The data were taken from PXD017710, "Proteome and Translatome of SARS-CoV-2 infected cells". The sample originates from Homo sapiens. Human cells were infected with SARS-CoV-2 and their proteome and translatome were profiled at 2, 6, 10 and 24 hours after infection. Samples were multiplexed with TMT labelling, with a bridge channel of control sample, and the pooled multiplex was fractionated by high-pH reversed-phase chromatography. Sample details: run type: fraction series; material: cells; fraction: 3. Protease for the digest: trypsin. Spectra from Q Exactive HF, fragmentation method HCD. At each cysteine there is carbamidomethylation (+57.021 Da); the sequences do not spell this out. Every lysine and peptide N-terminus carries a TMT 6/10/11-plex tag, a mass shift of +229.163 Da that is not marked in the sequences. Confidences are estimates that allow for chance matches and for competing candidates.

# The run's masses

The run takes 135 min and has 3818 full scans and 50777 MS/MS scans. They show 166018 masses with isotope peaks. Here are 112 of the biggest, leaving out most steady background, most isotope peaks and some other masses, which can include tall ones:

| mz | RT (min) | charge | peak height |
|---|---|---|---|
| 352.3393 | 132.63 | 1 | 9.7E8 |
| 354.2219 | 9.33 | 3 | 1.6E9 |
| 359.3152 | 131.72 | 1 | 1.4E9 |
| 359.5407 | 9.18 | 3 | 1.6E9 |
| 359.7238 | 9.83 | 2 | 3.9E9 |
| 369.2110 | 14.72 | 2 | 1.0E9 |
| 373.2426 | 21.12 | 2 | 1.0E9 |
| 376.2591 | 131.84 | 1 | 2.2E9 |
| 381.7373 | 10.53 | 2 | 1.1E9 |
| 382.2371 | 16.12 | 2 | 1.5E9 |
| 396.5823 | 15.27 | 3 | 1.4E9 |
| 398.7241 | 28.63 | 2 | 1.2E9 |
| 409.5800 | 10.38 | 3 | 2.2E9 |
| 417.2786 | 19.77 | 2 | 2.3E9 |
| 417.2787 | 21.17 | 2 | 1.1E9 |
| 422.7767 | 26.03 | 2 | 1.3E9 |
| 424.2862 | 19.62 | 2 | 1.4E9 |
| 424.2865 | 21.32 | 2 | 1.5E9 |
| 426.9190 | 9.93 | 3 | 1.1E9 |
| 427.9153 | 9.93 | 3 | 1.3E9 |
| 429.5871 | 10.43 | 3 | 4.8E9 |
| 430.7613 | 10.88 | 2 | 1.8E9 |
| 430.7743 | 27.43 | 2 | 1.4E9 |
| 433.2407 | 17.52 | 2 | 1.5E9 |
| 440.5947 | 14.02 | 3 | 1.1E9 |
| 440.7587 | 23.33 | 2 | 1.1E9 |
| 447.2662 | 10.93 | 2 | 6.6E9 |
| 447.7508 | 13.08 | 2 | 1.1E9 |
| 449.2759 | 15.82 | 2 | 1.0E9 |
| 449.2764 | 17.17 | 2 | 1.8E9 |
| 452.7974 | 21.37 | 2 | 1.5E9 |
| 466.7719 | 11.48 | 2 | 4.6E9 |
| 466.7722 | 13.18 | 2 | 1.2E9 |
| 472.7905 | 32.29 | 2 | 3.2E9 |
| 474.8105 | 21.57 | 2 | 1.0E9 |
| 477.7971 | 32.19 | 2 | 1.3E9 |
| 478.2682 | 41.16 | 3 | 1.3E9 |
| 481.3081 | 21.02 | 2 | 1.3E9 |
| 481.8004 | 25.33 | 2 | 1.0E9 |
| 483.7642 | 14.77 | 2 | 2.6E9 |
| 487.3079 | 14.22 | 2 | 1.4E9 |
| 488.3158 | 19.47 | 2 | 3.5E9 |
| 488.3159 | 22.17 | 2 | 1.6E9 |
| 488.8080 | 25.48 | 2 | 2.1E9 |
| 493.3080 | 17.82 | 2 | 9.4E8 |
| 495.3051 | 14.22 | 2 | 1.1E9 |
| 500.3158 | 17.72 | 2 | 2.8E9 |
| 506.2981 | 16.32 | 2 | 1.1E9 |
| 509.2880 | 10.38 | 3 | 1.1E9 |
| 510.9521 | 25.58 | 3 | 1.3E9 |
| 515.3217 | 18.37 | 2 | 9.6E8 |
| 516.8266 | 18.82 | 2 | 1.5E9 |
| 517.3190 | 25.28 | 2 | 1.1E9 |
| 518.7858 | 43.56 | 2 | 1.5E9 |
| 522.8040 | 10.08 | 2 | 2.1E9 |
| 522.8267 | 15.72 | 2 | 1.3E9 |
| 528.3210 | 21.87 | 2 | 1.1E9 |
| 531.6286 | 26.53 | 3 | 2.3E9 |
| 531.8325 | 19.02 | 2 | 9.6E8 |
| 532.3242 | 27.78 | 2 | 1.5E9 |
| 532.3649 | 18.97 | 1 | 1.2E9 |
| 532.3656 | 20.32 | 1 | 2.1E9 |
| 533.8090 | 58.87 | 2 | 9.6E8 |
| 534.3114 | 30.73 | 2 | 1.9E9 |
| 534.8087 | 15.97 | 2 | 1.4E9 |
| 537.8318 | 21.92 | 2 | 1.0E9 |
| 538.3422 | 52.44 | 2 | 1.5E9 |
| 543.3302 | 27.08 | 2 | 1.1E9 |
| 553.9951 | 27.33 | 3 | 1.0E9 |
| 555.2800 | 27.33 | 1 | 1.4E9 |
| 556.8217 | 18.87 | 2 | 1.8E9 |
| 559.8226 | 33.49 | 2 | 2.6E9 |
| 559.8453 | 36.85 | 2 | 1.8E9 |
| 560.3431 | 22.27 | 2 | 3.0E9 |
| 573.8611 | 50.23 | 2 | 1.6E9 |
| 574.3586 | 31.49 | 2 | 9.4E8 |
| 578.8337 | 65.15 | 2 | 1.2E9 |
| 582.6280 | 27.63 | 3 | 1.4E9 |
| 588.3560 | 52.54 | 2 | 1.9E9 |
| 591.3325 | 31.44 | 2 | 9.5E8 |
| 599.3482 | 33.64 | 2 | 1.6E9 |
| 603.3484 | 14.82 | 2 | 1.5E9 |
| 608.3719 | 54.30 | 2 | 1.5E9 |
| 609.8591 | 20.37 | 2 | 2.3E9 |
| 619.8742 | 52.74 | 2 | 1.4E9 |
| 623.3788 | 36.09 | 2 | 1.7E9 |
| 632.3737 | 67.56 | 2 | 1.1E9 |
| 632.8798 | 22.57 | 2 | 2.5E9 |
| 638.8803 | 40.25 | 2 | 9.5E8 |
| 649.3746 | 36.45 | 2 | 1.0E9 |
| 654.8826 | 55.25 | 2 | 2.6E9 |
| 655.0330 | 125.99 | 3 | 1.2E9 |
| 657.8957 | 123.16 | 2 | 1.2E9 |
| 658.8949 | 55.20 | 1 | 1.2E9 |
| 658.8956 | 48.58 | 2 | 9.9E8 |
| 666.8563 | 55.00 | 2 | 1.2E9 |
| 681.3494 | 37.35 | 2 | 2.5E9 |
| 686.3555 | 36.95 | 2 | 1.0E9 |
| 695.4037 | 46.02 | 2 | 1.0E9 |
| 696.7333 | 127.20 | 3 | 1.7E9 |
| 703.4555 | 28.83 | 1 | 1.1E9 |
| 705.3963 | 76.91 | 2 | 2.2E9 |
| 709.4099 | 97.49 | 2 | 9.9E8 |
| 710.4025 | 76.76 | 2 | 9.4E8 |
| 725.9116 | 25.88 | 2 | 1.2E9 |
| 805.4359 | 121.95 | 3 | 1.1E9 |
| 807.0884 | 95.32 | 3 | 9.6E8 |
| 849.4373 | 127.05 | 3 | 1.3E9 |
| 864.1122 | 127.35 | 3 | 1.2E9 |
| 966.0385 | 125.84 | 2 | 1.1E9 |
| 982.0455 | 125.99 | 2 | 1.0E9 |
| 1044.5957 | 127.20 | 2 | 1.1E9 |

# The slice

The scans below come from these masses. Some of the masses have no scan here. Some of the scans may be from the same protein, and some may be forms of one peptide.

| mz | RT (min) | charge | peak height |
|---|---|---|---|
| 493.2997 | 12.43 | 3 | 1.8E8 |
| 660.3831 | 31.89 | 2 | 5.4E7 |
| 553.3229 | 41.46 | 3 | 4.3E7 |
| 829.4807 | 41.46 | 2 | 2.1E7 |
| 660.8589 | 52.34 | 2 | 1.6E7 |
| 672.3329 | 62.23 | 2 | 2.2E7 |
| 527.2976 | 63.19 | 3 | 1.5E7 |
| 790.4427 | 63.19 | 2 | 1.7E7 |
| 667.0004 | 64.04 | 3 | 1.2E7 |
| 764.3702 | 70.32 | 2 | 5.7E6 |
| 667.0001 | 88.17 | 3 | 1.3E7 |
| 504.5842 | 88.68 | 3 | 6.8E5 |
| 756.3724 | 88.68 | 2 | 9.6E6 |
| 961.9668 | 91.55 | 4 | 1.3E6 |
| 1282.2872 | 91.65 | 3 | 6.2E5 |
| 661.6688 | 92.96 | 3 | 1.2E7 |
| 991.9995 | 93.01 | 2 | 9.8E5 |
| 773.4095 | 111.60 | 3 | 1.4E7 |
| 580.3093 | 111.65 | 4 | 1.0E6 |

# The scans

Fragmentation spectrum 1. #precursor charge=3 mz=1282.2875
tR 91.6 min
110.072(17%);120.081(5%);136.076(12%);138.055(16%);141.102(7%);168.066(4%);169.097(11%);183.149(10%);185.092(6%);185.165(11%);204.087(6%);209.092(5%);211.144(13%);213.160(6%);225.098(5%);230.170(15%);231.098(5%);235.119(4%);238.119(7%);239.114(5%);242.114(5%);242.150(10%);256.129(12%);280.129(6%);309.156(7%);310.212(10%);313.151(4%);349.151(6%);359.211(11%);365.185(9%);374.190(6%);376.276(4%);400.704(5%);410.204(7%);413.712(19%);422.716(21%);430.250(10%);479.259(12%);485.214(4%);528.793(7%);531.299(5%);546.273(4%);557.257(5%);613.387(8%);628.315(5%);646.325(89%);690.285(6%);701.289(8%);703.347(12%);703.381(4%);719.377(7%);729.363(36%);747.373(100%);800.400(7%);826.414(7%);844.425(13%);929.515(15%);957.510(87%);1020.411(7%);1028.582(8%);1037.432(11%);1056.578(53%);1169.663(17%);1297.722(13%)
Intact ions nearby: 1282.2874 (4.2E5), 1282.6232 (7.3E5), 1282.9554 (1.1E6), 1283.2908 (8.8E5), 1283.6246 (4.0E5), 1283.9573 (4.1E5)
Match: EATDTPIVIQPASATETTQLTADSHPSYHTDGFN - 90%
From: DnaJ homolog subfamily C member 5 (DNAJC5, Q9H3Z4)
Identified fragments: {"110.072": "imm H", "120.081": "imm F", "136.076": "imm Y", "141.102": "int PA-CO", "169.097": "int PA", "183.149": "int PI-CO", "185.092": "int PS", "185.165": "int IV-CO", "211.144": "int PI", "213.160": "int IV", "225.098": "int SH", "230.170": "intact tag", "231.098": "int TE", "235.119": "int HP", "238.119": "int PAS-H2O", "239.114": "int HT", "242.150": "int IQ", "256.129": "int PAS", "280.129": "y2", "310.212": "int PIV", "359.211": "b1", "430.250": "b2", "485.214": "int HPSY", "531.299": "b3", "557.257": "int PASATE", "628.315": "b4-H2O", "646.325": "b4", "690.285": "y6", "701.289": "int PSYHTD", "719.377": "a5", "729.363": "b5-H2O", "747.373": "b5", "826.414": "b6-H2O", "844.425": "b6", "929.515": "a7", "957.510": "b7", "1020.411": "y9-NH3", "1028.582": "a8", "1037.432": "y9", "1056.578": "b8", "1169.663": "b9", "1297.722": "b10"}

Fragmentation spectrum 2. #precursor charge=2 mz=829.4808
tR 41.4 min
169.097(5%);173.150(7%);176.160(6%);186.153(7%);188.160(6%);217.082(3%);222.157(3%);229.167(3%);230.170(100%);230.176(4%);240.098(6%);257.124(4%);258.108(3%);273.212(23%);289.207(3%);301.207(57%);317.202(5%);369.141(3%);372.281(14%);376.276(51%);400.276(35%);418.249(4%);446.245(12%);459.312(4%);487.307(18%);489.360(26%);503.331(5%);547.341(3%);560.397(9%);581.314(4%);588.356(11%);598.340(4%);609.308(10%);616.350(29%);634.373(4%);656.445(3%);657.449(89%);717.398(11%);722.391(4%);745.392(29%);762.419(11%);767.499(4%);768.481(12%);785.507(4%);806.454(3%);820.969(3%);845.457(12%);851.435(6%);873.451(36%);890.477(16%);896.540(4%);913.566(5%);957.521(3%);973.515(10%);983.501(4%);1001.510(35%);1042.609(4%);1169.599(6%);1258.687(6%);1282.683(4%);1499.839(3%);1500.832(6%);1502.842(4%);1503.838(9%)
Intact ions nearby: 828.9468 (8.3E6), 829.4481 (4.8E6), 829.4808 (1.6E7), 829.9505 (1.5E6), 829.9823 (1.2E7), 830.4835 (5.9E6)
Match: AVSEEQQPALK - 99%
From: ATP-binding cassette sub-family F member 1 (ABCF1, Q8NE71)
Identified fragments: {"169.097": "int PA", "217.082": "int SE", "230.170": "intact tag", "240.098": "int EQ-H2O", "257.124": "int QQ", "258.108": "int EQ", "273.212": "a1", "301.207": "b1", "372.281": "a2", "376.276": "y1", "400.276": "b2", "459.312": "a3", "487.307": "b3", "489.360": "y2", "560.397": "y3", "588.356": "a4", "598.340": "b4-H2O", "616.350": "b4", "657.449": "y4", "717.398": "a5", "745.392": "b5", "768.481": "y5-NH3", "785.507": "y5", "820.969": "precursor-NH3 2+", "845.457": "a6", "873.451": "b6", "896.540": "y6-NH3", "913.566": "y6", "973.515": "a7", "983.501": "b7-H2O", "1001.510": "b7", "1042.609": "y7", "1169.599": "b9", "1258.687": "y9", "1282.683": "b10"}
Likely interfering peptide: SEYIETASGNK, charge 2, m/z 828.95; its peaks: b2 446.245, y3 547.341, b3 609.308, y4 634.373, b4 722.391, y6 806.454, b5 851.435

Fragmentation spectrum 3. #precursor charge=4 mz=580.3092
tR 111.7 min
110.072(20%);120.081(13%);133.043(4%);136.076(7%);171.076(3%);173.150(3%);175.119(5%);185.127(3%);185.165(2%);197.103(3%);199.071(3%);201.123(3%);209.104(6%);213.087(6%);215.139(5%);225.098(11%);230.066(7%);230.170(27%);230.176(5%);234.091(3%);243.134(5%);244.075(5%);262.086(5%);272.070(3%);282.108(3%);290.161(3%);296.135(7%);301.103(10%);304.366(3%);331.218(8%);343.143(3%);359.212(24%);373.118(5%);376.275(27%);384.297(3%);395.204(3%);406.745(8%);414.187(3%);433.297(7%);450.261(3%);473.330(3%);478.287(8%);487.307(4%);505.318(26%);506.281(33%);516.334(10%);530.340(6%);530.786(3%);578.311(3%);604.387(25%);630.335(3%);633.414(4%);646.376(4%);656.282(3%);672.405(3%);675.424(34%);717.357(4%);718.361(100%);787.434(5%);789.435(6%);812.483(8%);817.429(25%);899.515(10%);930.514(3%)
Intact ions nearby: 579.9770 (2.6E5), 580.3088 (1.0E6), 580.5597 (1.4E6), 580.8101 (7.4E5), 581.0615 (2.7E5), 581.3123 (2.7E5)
Match: EFPDVLECTVSHAVEK - 99%
From: Glutamate--cysteine ligase regulatory subunit (GCLM, P48507)
Identified fragments: {"110.072": "imm H", "120.081": "imm F", "133.043": "imm C(cam)", "197.103": "int SH-CO", "201.123": "int TV", "209.104": "int HA", "213.087": "int PD", "215.139": "int LE-CO", "225.098": "int SH", "230.170": "intact tag", "234.091": "int CT-CO", "243.134": "int LE", "244.075": "int CT-H2O", "262.086": "int CT", "296.135": "int SHA", "331.218": "a1", "359.212": "b1", "376.275": "y1", "395.204": "int VSHA", "406.745": "y5 2+", "450.261": "y6 2+", "478.287": "a2", "487.307": "y2-H2O", "505.318": "y2", "506.281": "b2", "604.387": "y3", "630.335": "y9 2+", "675.424": "y4", "718.361": "b4", "789.435": "a5", "812.483": "y5", "817.429": "b5", "899.515": "y6", "930.514": "b6"}

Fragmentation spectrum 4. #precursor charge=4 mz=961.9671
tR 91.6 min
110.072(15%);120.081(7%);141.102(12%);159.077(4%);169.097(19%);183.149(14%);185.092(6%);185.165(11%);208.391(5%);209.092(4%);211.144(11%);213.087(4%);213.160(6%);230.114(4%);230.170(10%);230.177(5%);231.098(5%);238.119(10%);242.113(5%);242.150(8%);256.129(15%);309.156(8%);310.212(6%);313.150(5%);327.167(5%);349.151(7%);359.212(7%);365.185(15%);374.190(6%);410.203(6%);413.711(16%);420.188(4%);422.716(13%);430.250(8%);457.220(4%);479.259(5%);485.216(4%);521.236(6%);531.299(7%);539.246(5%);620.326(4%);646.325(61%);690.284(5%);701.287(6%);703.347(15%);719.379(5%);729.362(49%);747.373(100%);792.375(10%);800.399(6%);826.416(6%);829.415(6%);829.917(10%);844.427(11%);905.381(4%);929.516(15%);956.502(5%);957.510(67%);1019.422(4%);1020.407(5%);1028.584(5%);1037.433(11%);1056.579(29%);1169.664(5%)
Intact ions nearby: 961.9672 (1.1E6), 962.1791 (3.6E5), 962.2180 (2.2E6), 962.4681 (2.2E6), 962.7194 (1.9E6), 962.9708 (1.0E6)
The same neutral mass as scan 1, in a different charge state and at about the same time. Recurring here: that scan's b4, b5, b6, b7, b8, b9, y6 and y9.
Match: EATDTPIVIQPASATETTQLTADSHPSYHTDGFN - 90%
From: DnaJ homolog subfamily C member 5 (DNAJC5, Q9H3Z4)
Identified fragments: {"110.072": "imm H", "120.081": "imm F", "141.102": "int PA-CO", "159.077": "int AS", "169.097": "int PA", "183.149": "int PI-CO", "185.092": "int PS", "185.165": "int IV-CO", "211.144": "int PI", "213.087": "int TE-H2O", "213.160": "int IV", "230.114": "int TQ", "230.170": "intact tag", "231.098": "int TE", "238.119": "int PAS-H2O", "242.150": "int IQ", "256.129": "int PAS", "310.212": "int PIV", "327.167": "int PASA", "359.212": "b1", "430.250": "b2", "485.216": "int HPSY", "531.299": "b3", "646.325": "b4", "690.284": "y6", "701.287": "int PSYHTD", "719.379": "a5", "729.362": "b5-H2O", "747.373": "b5", "826.416": "b6-H2O", "844.427": "b6", "929.516": "a7", "957.510": "b7", "1019.422": "y9-H2O", "1020.407": "y9-NH3", "1028.584": "a8", "1037.433": "y9", "1056.579": "b8", "1169.664": "b9"}

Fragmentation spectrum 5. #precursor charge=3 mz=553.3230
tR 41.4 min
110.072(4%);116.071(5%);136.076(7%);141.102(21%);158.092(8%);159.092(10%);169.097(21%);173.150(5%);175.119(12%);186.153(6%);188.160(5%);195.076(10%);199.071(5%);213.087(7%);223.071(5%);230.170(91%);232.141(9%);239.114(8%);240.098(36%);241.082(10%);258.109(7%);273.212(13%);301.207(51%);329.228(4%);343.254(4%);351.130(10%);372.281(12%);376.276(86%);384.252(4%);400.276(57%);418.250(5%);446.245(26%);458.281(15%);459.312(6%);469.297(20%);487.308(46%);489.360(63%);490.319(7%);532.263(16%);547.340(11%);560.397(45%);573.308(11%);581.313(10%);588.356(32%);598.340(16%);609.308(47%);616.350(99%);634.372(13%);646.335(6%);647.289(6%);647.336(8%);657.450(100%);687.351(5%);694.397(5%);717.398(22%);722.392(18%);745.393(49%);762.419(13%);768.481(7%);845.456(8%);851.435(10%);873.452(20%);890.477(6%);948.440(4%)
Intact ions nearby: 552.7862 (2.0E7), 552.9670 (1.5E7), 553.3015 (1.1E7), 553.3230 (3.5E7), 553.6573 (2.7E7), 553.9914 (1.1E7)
The same neutral mass as scan 2, at another charge and at about the same time. The peaks in common include scan 2's b3, b4, b5, b6, y1, y2, y3 and y4.
Match: AVSEEQQPALK - 99%
From: ATP-binding cassette sub-family F member 1 (ABCF1, Q8NE71)
Identified fragments: {"141.102": "int PA-CO", "169.097": "int PA", "230.170": "intact tag", "240.098": "int EQ-H2O", "258.109": "int EQ", "273.212": "a1", "301.207": "b1", "329.228": "y4 2+", "372.281": "a2", "376.276": "y1", "400.276": "b2", "459.312": "a3", "469.297": "b3-H2O", "487.308": "b3", "489.360": "y2", "560.397": "y3", "588.356": "a4", "598.340": "b4-H2O", "616.350": "b4", "657.450": "y4", "717.398": "a5", "745.393": "b5", "768.481": "y5-NH3", "845.456": "a6", "873.452": "b6"}

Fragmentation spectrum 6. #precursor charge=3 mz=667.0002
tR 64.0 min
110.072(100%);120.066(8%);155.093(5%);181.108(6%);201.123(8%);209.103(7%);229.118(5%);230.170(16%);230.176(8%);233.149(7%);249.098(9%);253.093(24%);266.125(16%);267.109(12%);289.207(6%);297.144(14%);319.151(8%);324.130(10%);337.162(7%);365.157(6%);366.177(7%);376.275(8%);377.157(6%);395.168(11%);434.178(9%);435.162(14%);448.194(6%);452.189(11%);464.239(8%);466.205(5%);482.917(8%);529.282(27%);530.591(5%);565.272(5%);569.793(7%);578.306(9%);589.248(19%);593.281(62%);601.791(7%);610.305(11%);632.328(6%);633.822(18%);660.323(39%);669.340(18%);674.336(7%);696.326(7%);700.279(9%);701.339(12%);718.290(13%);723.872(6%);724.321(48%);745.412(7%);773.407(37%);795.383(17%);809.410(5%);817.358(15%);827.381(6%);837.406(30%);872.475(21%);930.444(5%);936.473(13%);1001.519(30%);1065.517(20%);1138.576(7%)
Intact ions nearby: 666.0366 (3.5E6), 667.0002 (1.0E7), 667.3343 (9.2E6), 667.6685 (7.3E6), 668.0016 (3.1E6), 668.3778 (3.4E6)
Match: SM(+15.99)EMLVEHQAHDILT - 99%
From: 26S proteasome non-ATPase regulatory subunit 13 (PSMD13, Q9UNM6)
Identified fragments: {"110.072": "imm H", "120.066": "y1", "230.170": "intact tag", "233.149": "y2", "289.207": "a1", "324.130": "int AHD", "337.162": "int HQA", "366.177": "int VEH", "377.157": "int EHQ-H2O", "395.168": "int EHQ", "452.189": "int QAHD", "464.239": "b2", "466.205": "int EHQA", "529.282": "b3-CH4SO", "593.281": "b3", "601.791": "b8 2+", "660.323": "b4-CH4SO", "696.326": "a4", "701.339": "b10 2+", "724.321": "b4", "773.407": "b5-CH4SO", "809.410": "a5", "827.381": "b12 2+", "837.406": "b5", "872.475": "b6-CH4SO", "936.473": "b6", "1001.519": "b7-CH4SO", "1065.517": "b7", "1138.576": "b8-CH4SO"}

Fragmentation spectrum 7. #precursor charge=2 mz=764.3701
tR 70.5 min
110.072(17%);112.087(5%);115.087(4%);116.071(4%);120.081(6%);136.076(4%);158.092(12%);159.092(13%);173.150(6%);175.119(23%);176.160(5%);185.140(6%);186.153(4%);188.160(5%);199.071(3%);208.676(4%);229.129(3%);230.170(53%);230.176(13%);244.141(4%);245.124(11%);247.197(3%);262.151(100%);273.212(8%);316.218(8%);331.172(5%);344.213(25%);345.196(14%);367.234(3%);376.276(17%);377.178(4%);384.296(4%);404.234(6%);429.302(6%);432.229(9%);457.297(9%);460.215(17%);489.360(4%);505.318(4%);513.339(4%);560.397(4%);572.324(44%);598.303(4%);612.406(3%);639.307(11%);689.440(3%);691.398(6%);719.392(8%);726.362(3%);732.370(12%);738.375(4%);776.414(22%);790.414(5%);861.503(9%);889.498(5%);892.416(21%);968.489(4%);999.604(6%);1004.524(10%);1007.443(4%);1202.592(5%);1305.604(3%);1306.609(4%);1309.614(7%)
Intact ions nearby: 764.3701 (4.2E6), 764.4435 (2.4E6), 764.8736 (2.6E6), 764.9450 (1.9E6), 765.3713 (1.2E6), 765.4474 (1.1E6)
Match: NLDFGIDM(+15.99)DSR - 99%
From: ATP-binding cassette sub-family F member 1 (ABCF1, Q8NE71)
Identified fragments: {"112.087": "imm R-NH3", "120.081": "imm F", "158.092": "y1-NH3", "175.119": "y1", "230.170": "intact tag", "244.141": "y2-H2O", "245.124": "y2-NH3", "262.151": "y2", "316.218": "a1", "344.213": "b1", "377.178": "y3", "429.302": "a2", "457.297": "b2", "460.215": "y4-CH4SO", "572.324": "b3", "691.398": "a4", "719.392": "b4", "732.370": "precursor-CH4SO 2+", "776.414": "b5", "861.503": "a6", "889.498": "b6", "892.416": "y8-CH4SO", "1004.524": "b7", "1007.443": "y9-CH4SO", "1202.592": "b9-CH4SO"}

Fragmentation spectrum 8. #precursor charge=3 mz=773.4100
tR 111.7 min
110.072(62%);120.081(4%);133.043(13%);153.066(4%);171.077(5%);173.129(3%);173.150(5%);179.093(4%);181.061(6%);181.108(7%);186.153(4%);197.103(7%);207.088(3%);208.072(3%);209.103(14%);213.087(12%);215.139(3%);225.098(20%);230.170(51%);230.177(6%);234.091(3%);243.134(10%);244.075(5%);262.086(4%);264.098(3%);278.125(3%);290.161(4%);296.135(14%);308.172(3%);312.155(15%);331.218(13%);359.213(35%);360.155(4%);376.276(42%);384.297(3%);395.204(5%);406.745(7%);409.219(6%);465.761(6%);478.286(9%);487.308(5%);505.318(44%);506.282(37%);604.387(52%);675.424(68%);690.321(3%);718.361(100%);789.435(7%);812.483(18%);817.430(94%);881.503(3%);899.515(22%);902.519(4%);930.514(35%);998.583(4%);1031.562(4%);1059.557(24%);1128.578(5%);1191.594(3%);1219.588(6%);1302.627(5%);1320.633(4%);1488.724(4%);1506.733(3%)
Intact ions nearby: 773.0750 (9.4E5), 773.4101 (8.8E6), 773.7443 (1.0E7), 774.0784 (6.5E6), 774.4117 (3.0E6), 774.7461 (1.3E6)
The same neutral mass as scan 3, at another charge and at about the same time. Recurring here: that scan's b6, y1, y2, y3, y4, y5, y5 2+ and y6.
Match: EFPDVLECTVSHAVEK - 99%
From: Glutamate--cysteine ligase regulatory subunit (GCLM, P48507)
Identified fragments: {"110.072": "imm H", "120.081": "imm F", "133.043": "imm C(cam)", "181.108": "int HA-CO", "197.103": "int SH-CO", "207.088": "int SH-H2O", "209.103": "int HA", "213.087": "int PD", "215.139": "int LE-CO", "225.098": "int SH", "230.170": "intact tag", "234.091": "int CT-CO", "243.134": "int LE", "244.075": "int CT-H2O", "262.086": "int CT", "278.125": "int SHA-H2O", "296.135": "int SHA", "308.172": "int HAV", "312.155": "int PDV", "331.218": "a1", "359.213": "b1", "360.155": "int FPD", "376.276": "y1", "395.204": "int VSHA", "406.745": "y5 2+", "478.286": "a2", "487.308": "y2-H2O", "505.318": "y2", "506.282": "b2", "604.387": "y3", "675.424": "y4", "718.361": "b4", "789.435": "a5", "812.483": "y5", "817.430": "b5", "881.503": "y6-H2O", "899.515": "y6", "902.519": "a6", "930.514": "b6", "998.583": "y7", "1031.562": "a7", "1059.557": "b7", "1191.594": "a8", "1219.588": "b8", "1302.627": "b9-H2O", "1320.633": "b9", "1488.724": "b11-H2O", "1506.733": "b11"}

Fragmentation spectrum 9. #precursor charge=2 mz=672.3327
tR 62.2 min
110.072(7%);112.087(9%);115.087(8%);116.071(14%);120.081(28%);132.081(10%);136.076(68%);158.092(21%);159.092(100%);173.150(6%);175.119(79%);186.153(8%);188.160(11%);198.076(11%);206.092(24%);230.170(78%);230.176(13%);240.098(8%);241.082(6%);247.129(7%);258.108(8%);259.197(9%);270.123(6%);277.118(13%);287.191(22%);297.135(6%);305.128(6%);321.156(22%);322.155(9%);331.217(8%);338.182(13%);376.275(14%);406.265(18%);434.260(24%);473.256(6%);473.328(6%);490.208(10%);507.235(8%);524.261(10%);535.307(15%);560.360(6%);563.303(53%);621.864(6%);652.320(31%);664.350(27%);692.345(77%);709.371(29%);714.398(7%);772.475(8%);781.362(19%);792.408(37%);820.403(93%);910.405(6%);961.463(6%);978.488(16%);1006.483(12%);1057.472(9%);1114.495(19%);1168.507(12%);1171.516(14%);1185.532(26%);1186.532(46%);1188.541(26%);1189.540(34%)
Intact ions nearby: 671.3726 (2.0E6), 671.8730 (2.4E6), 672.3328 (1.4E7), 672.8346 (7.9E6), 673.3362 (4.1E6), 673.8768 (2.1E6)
Match: GFEEQWYR - 99%
From: Beta-glucuronidase (GUSB, P08236)
Identified fragments: {"112.087": "imm R-NH3", "120.081": "imm F", "136.076": "imm Y", "158.092": "y1-NH3", "159.092": "imm W", "175.119": "y1", "230.170": "intact tag", "240.098": "int EQ-H2O", "258.108": "int EQ", "259.197": "a1", "277.118": "int FE", "287.191": "b1", "321.156": "y2-NH3", "338.182": "y2", "406.265": "a2", "434.260": "b2", "507.235": "y3-NH3", "524.261": "y3", "535.307": "a3", "563.303": "b3", "652.320": "y4", "664.350": "a4", "692.345": "b4", "781.362": "y5", "792.408": "a5", "820.403": "b5", "910.405": "y6", "978.488": "a6", "1006.483": "b6", "1057.472": "y7"}

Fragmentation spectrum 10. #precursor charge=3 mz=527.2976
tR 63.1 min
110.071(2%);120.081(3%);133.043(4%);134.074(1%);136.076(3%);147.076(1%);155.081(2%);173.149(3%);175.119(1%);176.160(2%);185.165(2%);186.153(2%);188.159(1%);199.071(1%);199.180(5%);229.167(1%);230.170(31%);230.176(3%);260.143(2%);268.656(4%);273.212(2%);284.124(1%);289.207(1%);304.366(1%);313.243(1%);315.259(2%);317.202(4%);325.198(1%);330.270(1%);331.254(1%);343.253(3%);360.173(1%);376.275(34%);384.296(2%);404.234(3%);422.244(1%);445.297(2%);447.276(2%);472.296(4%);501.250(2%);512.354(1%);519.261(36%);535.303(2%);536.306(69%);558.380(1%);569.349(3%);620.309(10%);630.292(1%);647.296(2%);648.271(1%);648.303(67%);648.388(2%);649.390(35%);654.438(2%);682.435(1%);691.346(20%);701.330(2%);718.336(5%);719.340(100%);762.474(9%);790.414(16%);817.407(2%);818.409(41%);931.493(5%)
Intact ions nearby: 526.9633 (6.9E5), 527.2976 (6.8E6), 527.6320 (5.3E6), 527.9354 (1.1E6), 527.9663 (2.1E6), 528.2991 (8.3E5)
Match: SSDEAVILCK - 99%
From: 26S proteasome non-ATPase regulatory subunit 13 (PSMD13, Q9UNM6)
Identified fragments: {"133.043": "imm C(cam)", "230.170": "intact tag", "260.143": "y2-NH3 2+", "268.656": "y2 2+", "289.207": "a1", "317.202": "b1", "325.198": "y3 2+", "376.275": "y1", "404.234": "b2", "501.250": "b3-H2O", "519.261": "b3", "536.306": "y2", "620.309": "a4", "630.292": "b4-H2O", "648.303": "b4", "649.390": "y3", "691.346": "a5", "701.330": "b5-H2O", "719.340": "b5", "762.474": "y4", "790.414": "a6", "818.409": "b6", "931.493": "b7"}

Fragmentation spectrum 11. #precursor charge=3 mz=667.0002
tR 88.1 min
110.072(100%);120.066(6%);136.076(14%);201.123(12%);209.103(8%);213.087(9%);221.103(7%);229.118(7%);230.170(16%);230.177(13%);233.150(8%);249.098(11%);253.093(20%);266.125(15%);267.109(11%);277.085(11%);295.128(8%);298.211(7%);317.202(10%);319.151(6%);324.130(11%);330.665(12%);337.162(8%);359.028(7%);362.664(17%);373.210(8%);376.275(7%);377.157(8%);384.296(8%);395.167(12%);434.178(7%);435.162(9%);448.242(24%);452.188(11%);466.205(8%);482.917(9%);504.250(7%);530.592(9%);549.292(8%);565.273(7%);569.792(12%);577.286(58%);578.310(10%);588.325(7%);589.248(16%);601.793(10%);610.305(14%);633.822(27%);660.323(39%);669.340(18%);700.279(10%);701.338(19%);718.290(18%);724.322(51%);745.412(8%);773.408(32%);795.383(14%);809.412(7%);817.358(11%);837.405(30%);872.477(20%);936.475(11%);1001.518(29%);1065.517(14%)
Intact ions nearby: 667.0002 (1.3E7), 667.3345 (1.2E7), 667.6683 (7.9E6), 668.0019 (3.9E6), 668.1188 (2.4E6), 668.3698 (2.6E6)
Same precursor as scan 6, but 24 min later. A modification may sit on another residue here, which would move the fragments between the two sites. Recurring here: scan 6's b4, b5, b6, b7, b8 2+, b10 2+, y1 and y2.
Match: SMEM(+15.99)LVEHQAHDILT - 99%
From: 26S proteasome non-ATPase regulatory subunit 13 (PSMD13, Q9UNM6)
Identified fragments: {"110.072": "imm H", "120.066": "y1", "230.170": "intact tag", "233.150": "y2", "317.202": "b1", "324.130": "int AHD", "337.162": "int HQA", "377.157": "int EHQ-H2O", "395.167": "int EHQ", "448.242": "b2", "452.188": "int QAHD", "466.205": "int EHQA", "549.292": "a3", "577.286": "b3", "601.793": "b8 2+", "660.323": "b4-CH4SO", "701.338": "b10 2+", "724.322": "b4", "773.408": "b5-CH4SO", "809.412": "a5", "837.405": "b5", "872.477": "b6-CH4SO", "936.475": "b6", "1001.518": "b7-CH4SO", "1065.517": "b7"}

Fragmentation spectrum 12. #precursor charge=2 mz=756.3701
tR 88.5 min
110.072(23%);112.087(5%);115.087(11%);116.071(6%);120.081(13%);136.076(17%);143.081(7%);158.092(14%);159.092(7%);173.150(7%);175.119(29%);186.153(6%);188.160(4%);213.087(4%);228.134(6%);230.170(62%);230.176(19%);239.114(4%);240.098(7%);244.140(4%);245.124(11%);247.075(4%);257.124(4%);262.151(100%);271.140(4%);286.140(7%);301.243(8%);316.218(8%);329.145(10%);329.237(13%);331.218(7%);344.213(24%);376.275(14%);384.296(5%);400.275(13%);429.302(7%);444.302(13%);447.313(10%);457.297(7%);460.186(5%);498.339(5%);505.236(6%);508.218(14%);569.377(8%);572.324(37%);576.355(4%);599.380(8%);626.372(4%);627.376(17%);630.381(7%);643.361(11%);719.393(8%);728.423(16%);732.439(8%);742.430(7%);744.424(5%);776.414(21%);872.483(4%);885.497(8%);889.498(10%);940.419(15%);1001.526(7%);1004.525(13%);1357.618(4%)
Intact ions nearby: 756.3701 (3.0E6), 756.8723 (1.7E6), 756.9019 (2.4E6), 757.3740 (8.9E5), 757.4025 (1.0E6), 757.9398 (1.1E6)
Relative to scan 7, the neutral mass is about 16.00 Da lighter. Shared peaks include scan 7's b2, b3, b4, b5, b6, b7, y1 and y2.
Match: NLDFGIDMDSR - 99%
From: ATP-binding cassette sub-family F member 1 (ABCF1, Q8NE71)
Identified fragments: {"112.087": "imm R-NH3", "120.081": "imm F", "158.092": "y1-NH3", "175.119": "y1", "230.170": "intact tag", "244.140": "y2-H2O", "245.124": "y2-NH3", "247.075": "int DM", "262.151": "y2", "286.140": "int GID", "316.218": "a1", "344.213": "b1", "429.302": "a2", "457.297": "b2", "508.218": "y4", "572.324": "b3", "719.393": "b4", "776.414": "b5", "889.498": "b6", "940.419": "y8", "1004.525": "b7"}

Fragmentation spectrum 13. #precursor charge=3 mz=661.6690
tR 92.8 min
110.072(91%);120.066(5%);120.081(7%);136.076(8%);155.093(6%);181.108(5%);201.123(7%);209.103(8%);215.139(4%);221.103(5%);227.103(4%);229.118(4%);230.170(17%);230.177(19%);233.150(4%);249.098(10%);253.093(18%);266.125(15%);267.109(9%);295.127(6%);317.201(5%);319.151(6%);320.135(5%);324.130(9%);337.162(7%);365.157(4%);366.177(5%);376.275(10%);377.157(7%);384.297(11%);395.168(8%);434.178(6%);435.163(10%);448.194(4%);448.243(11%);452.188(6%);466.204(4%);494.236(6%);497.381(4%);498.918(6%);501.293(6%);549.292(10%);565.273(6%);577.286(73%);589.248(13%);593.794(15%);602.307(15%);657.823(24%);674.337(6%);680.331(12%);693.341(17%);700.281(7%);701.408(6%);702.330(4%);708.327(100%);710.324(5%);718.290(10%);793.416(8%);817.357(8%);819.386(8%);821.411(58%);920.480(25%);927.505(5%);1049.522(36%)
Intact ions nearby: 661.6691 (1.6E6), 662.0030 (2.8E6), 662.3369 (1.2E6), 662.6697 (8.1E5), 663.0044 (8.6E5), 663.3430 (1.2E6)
Against scan 6, this peptide measures about 15.99 Da lighter. The peaks in common include that scan's y1 and y2. Shifted by that mass: scan 6's b2 to 448.243, b3 to 577.286, b4 to 708.327, b5 to 821.411, b6 to 920.480.
Match: SMEMLVEHQAHDILT - 99%
From: 26S proteasome non-ATPase regulatory subunit 13 (PSMD13, Q9UNM6)
Identified fragments: {"110.072": "imm H", "120.066": "y1", "181.108": "int AH-CO", "201.123": "int VE-CO", "209.103": "int AH", "215.139": "y2-H2O", "229.118": "int VE", "230.170": "intact tag", "233.150": "y2", "249.098": "int EH-H2O", "253.093": "int HD", "266.125": "int HQ", "267.109": "int EH", "317.201": "b1", "324.130": "int AHD", "337.162": "int HQA", "366.177": "int VEH", "377.157": "int EHQ-H2O", "395.168": "int EHQ", "448.243": "b2", "452.188": "int QAHD", "466.204": "int EHQA", "494.236": "int VEHQ", "549.292": "a3", "577.286": "b3", "593.794": "b8 2+", "657.823": "b9 2+", "680.331": "a4", "693.341": "b10 2+", "708.327": "b4", "793.416": "a5", "819.386": "b12 2+", "821.411": "b5", "920.480": "b6", "1049.522": "b7"}

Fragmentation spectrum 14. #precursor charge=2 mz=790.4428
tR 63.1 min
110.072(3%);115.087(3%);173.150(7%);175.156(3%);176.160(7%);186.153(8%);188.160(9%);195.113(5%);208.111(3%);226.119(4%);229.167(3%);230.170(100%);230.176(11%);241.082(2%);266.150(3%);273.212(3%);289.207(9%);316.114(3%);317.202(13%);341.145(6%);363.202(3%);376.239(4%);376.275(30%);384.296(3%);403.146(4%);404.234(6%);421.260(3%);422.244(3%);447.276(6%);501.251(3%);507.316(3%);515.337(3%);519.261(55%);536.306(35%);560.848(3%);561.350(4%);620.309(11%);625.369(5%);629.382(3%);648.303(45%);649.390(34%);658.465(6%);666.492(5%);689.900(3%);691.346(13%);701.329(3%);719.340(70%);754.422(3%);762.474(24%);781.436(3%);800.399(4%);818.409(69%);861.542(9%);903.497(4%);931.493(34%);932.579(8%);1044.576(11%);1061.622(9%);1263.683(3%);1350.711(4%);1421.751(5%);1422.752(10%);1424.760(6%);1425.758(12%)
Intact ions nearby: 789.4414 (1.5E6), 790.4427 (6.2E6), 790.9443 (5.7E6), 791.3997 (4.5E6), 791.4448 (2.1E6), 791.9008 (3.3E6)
The same neutral mass as scan 10, in a different charge state and at about the same time. The peaks in common include that scan's b4, b5, b6, b7, y1, y2, y3 and y4.
Match: SSDEAVILCK - 99%
From: 26S proteasome non-ATPase regulatory subunit 13 (PSMD13, Q9UNM6)
Identified fragments: {"230.170": "intact tag", "289.207": "a1", "316.114": "int DEA", "317.202": "b1", "376.239": "a2", "376.275": "y1", "403.146": "int SDEA", "404.234": "b2", "501.251": "b3-H2O", "519.261": "b3", "536.306": "y2", "620.309": "a4", "648.303": "b4", "649.390": "y3", "691.346": "a5", "701.329": "b5-H2O", "719.340": "b5", "762.474": "y4", "781.436": "precursor-H2O 2+", "800.399": "b6-H2O", "818.409": "b6", "861.542": "y5", "903.497": "a7", "931.493": "b7", "932.579": "y6", "1044.576": "b8", "1061.622": "y7", "1263.683": "y9"}

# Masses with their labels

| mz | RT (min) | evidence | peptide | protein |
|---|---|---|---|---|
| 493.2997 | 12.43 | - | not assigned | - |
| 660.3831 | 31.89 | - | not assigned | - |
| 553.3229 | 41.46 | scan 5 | AVSEEQQPALK | ABCF1 |
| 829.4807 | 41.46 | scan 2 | AVSEEQQPALK | ABCF1 |
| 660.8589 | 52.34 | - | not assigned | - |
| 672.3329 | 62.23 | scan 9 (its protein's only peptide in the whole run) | GFEEQWYR | GUSB (rests on one peptide) |
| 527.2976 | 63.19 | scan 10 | SSDEAVILCK | PSMD13 |
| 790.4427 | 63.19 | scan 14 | SSDEAVILCK | PSMD13 |
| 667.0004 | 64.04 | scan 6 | SM(+15.99)EMLVEHQAHDILT | PSMD13 |
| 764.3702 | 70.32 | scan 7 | NLDFGIDM(+15.99)DSR | ABCF1 |
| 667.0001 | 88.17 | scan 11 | SMEM(+15.99)LVEHQAHDILT | PSMD13 |
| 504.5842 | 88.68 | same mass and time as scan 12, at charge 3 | NLDFGIDMDSR | ABCF1 |
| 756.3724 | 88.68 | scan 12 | NLDFGIDMDSR | ABCF1 |
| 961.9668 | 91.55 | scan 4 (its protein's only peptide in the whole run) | EATDTPIVIQPASATETTQLTADSHPSYHTDGFN | DNAJC5 (rests on one peptide) |
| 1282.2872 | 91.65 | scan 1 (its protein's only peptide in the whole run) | EATDTPIVIQPASATETTQLTADSHPSYHTDGFN | DNAJC5 (rests on one peptide) |
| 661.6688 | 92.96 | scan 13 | SMEMLVEHQAHDILT | PSMD13 |
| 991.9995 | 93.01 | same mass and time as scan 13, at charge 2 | SMEMLVEHQAHDILT | PSMD13 |
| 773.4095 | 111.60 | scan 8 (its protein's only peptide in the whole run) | EFPDVLECTVSHAVEK | GCLM (rests on one peptide) |
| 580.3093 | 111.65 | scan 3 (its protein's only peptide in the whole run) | EFPDVLECTVSHAVEK | GCLM (rests on one peptide) |

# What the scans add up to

- Scans 2, 5, 7 and 12: 2 peptides of ATP-binding cassette sub-family F member 1 (ABCF1, Q8NE71). These scans cover residues 164-174 and 643-653 of its 845 residues.
- Scans 6, 10, 11, 13 and 14: 2 peptides of 26S proteasome non-ATPase regulatory subunit 13 (PSMD13, Q9UNM6). These scans cover residues 106-115 and 362-376 of its 376 residues.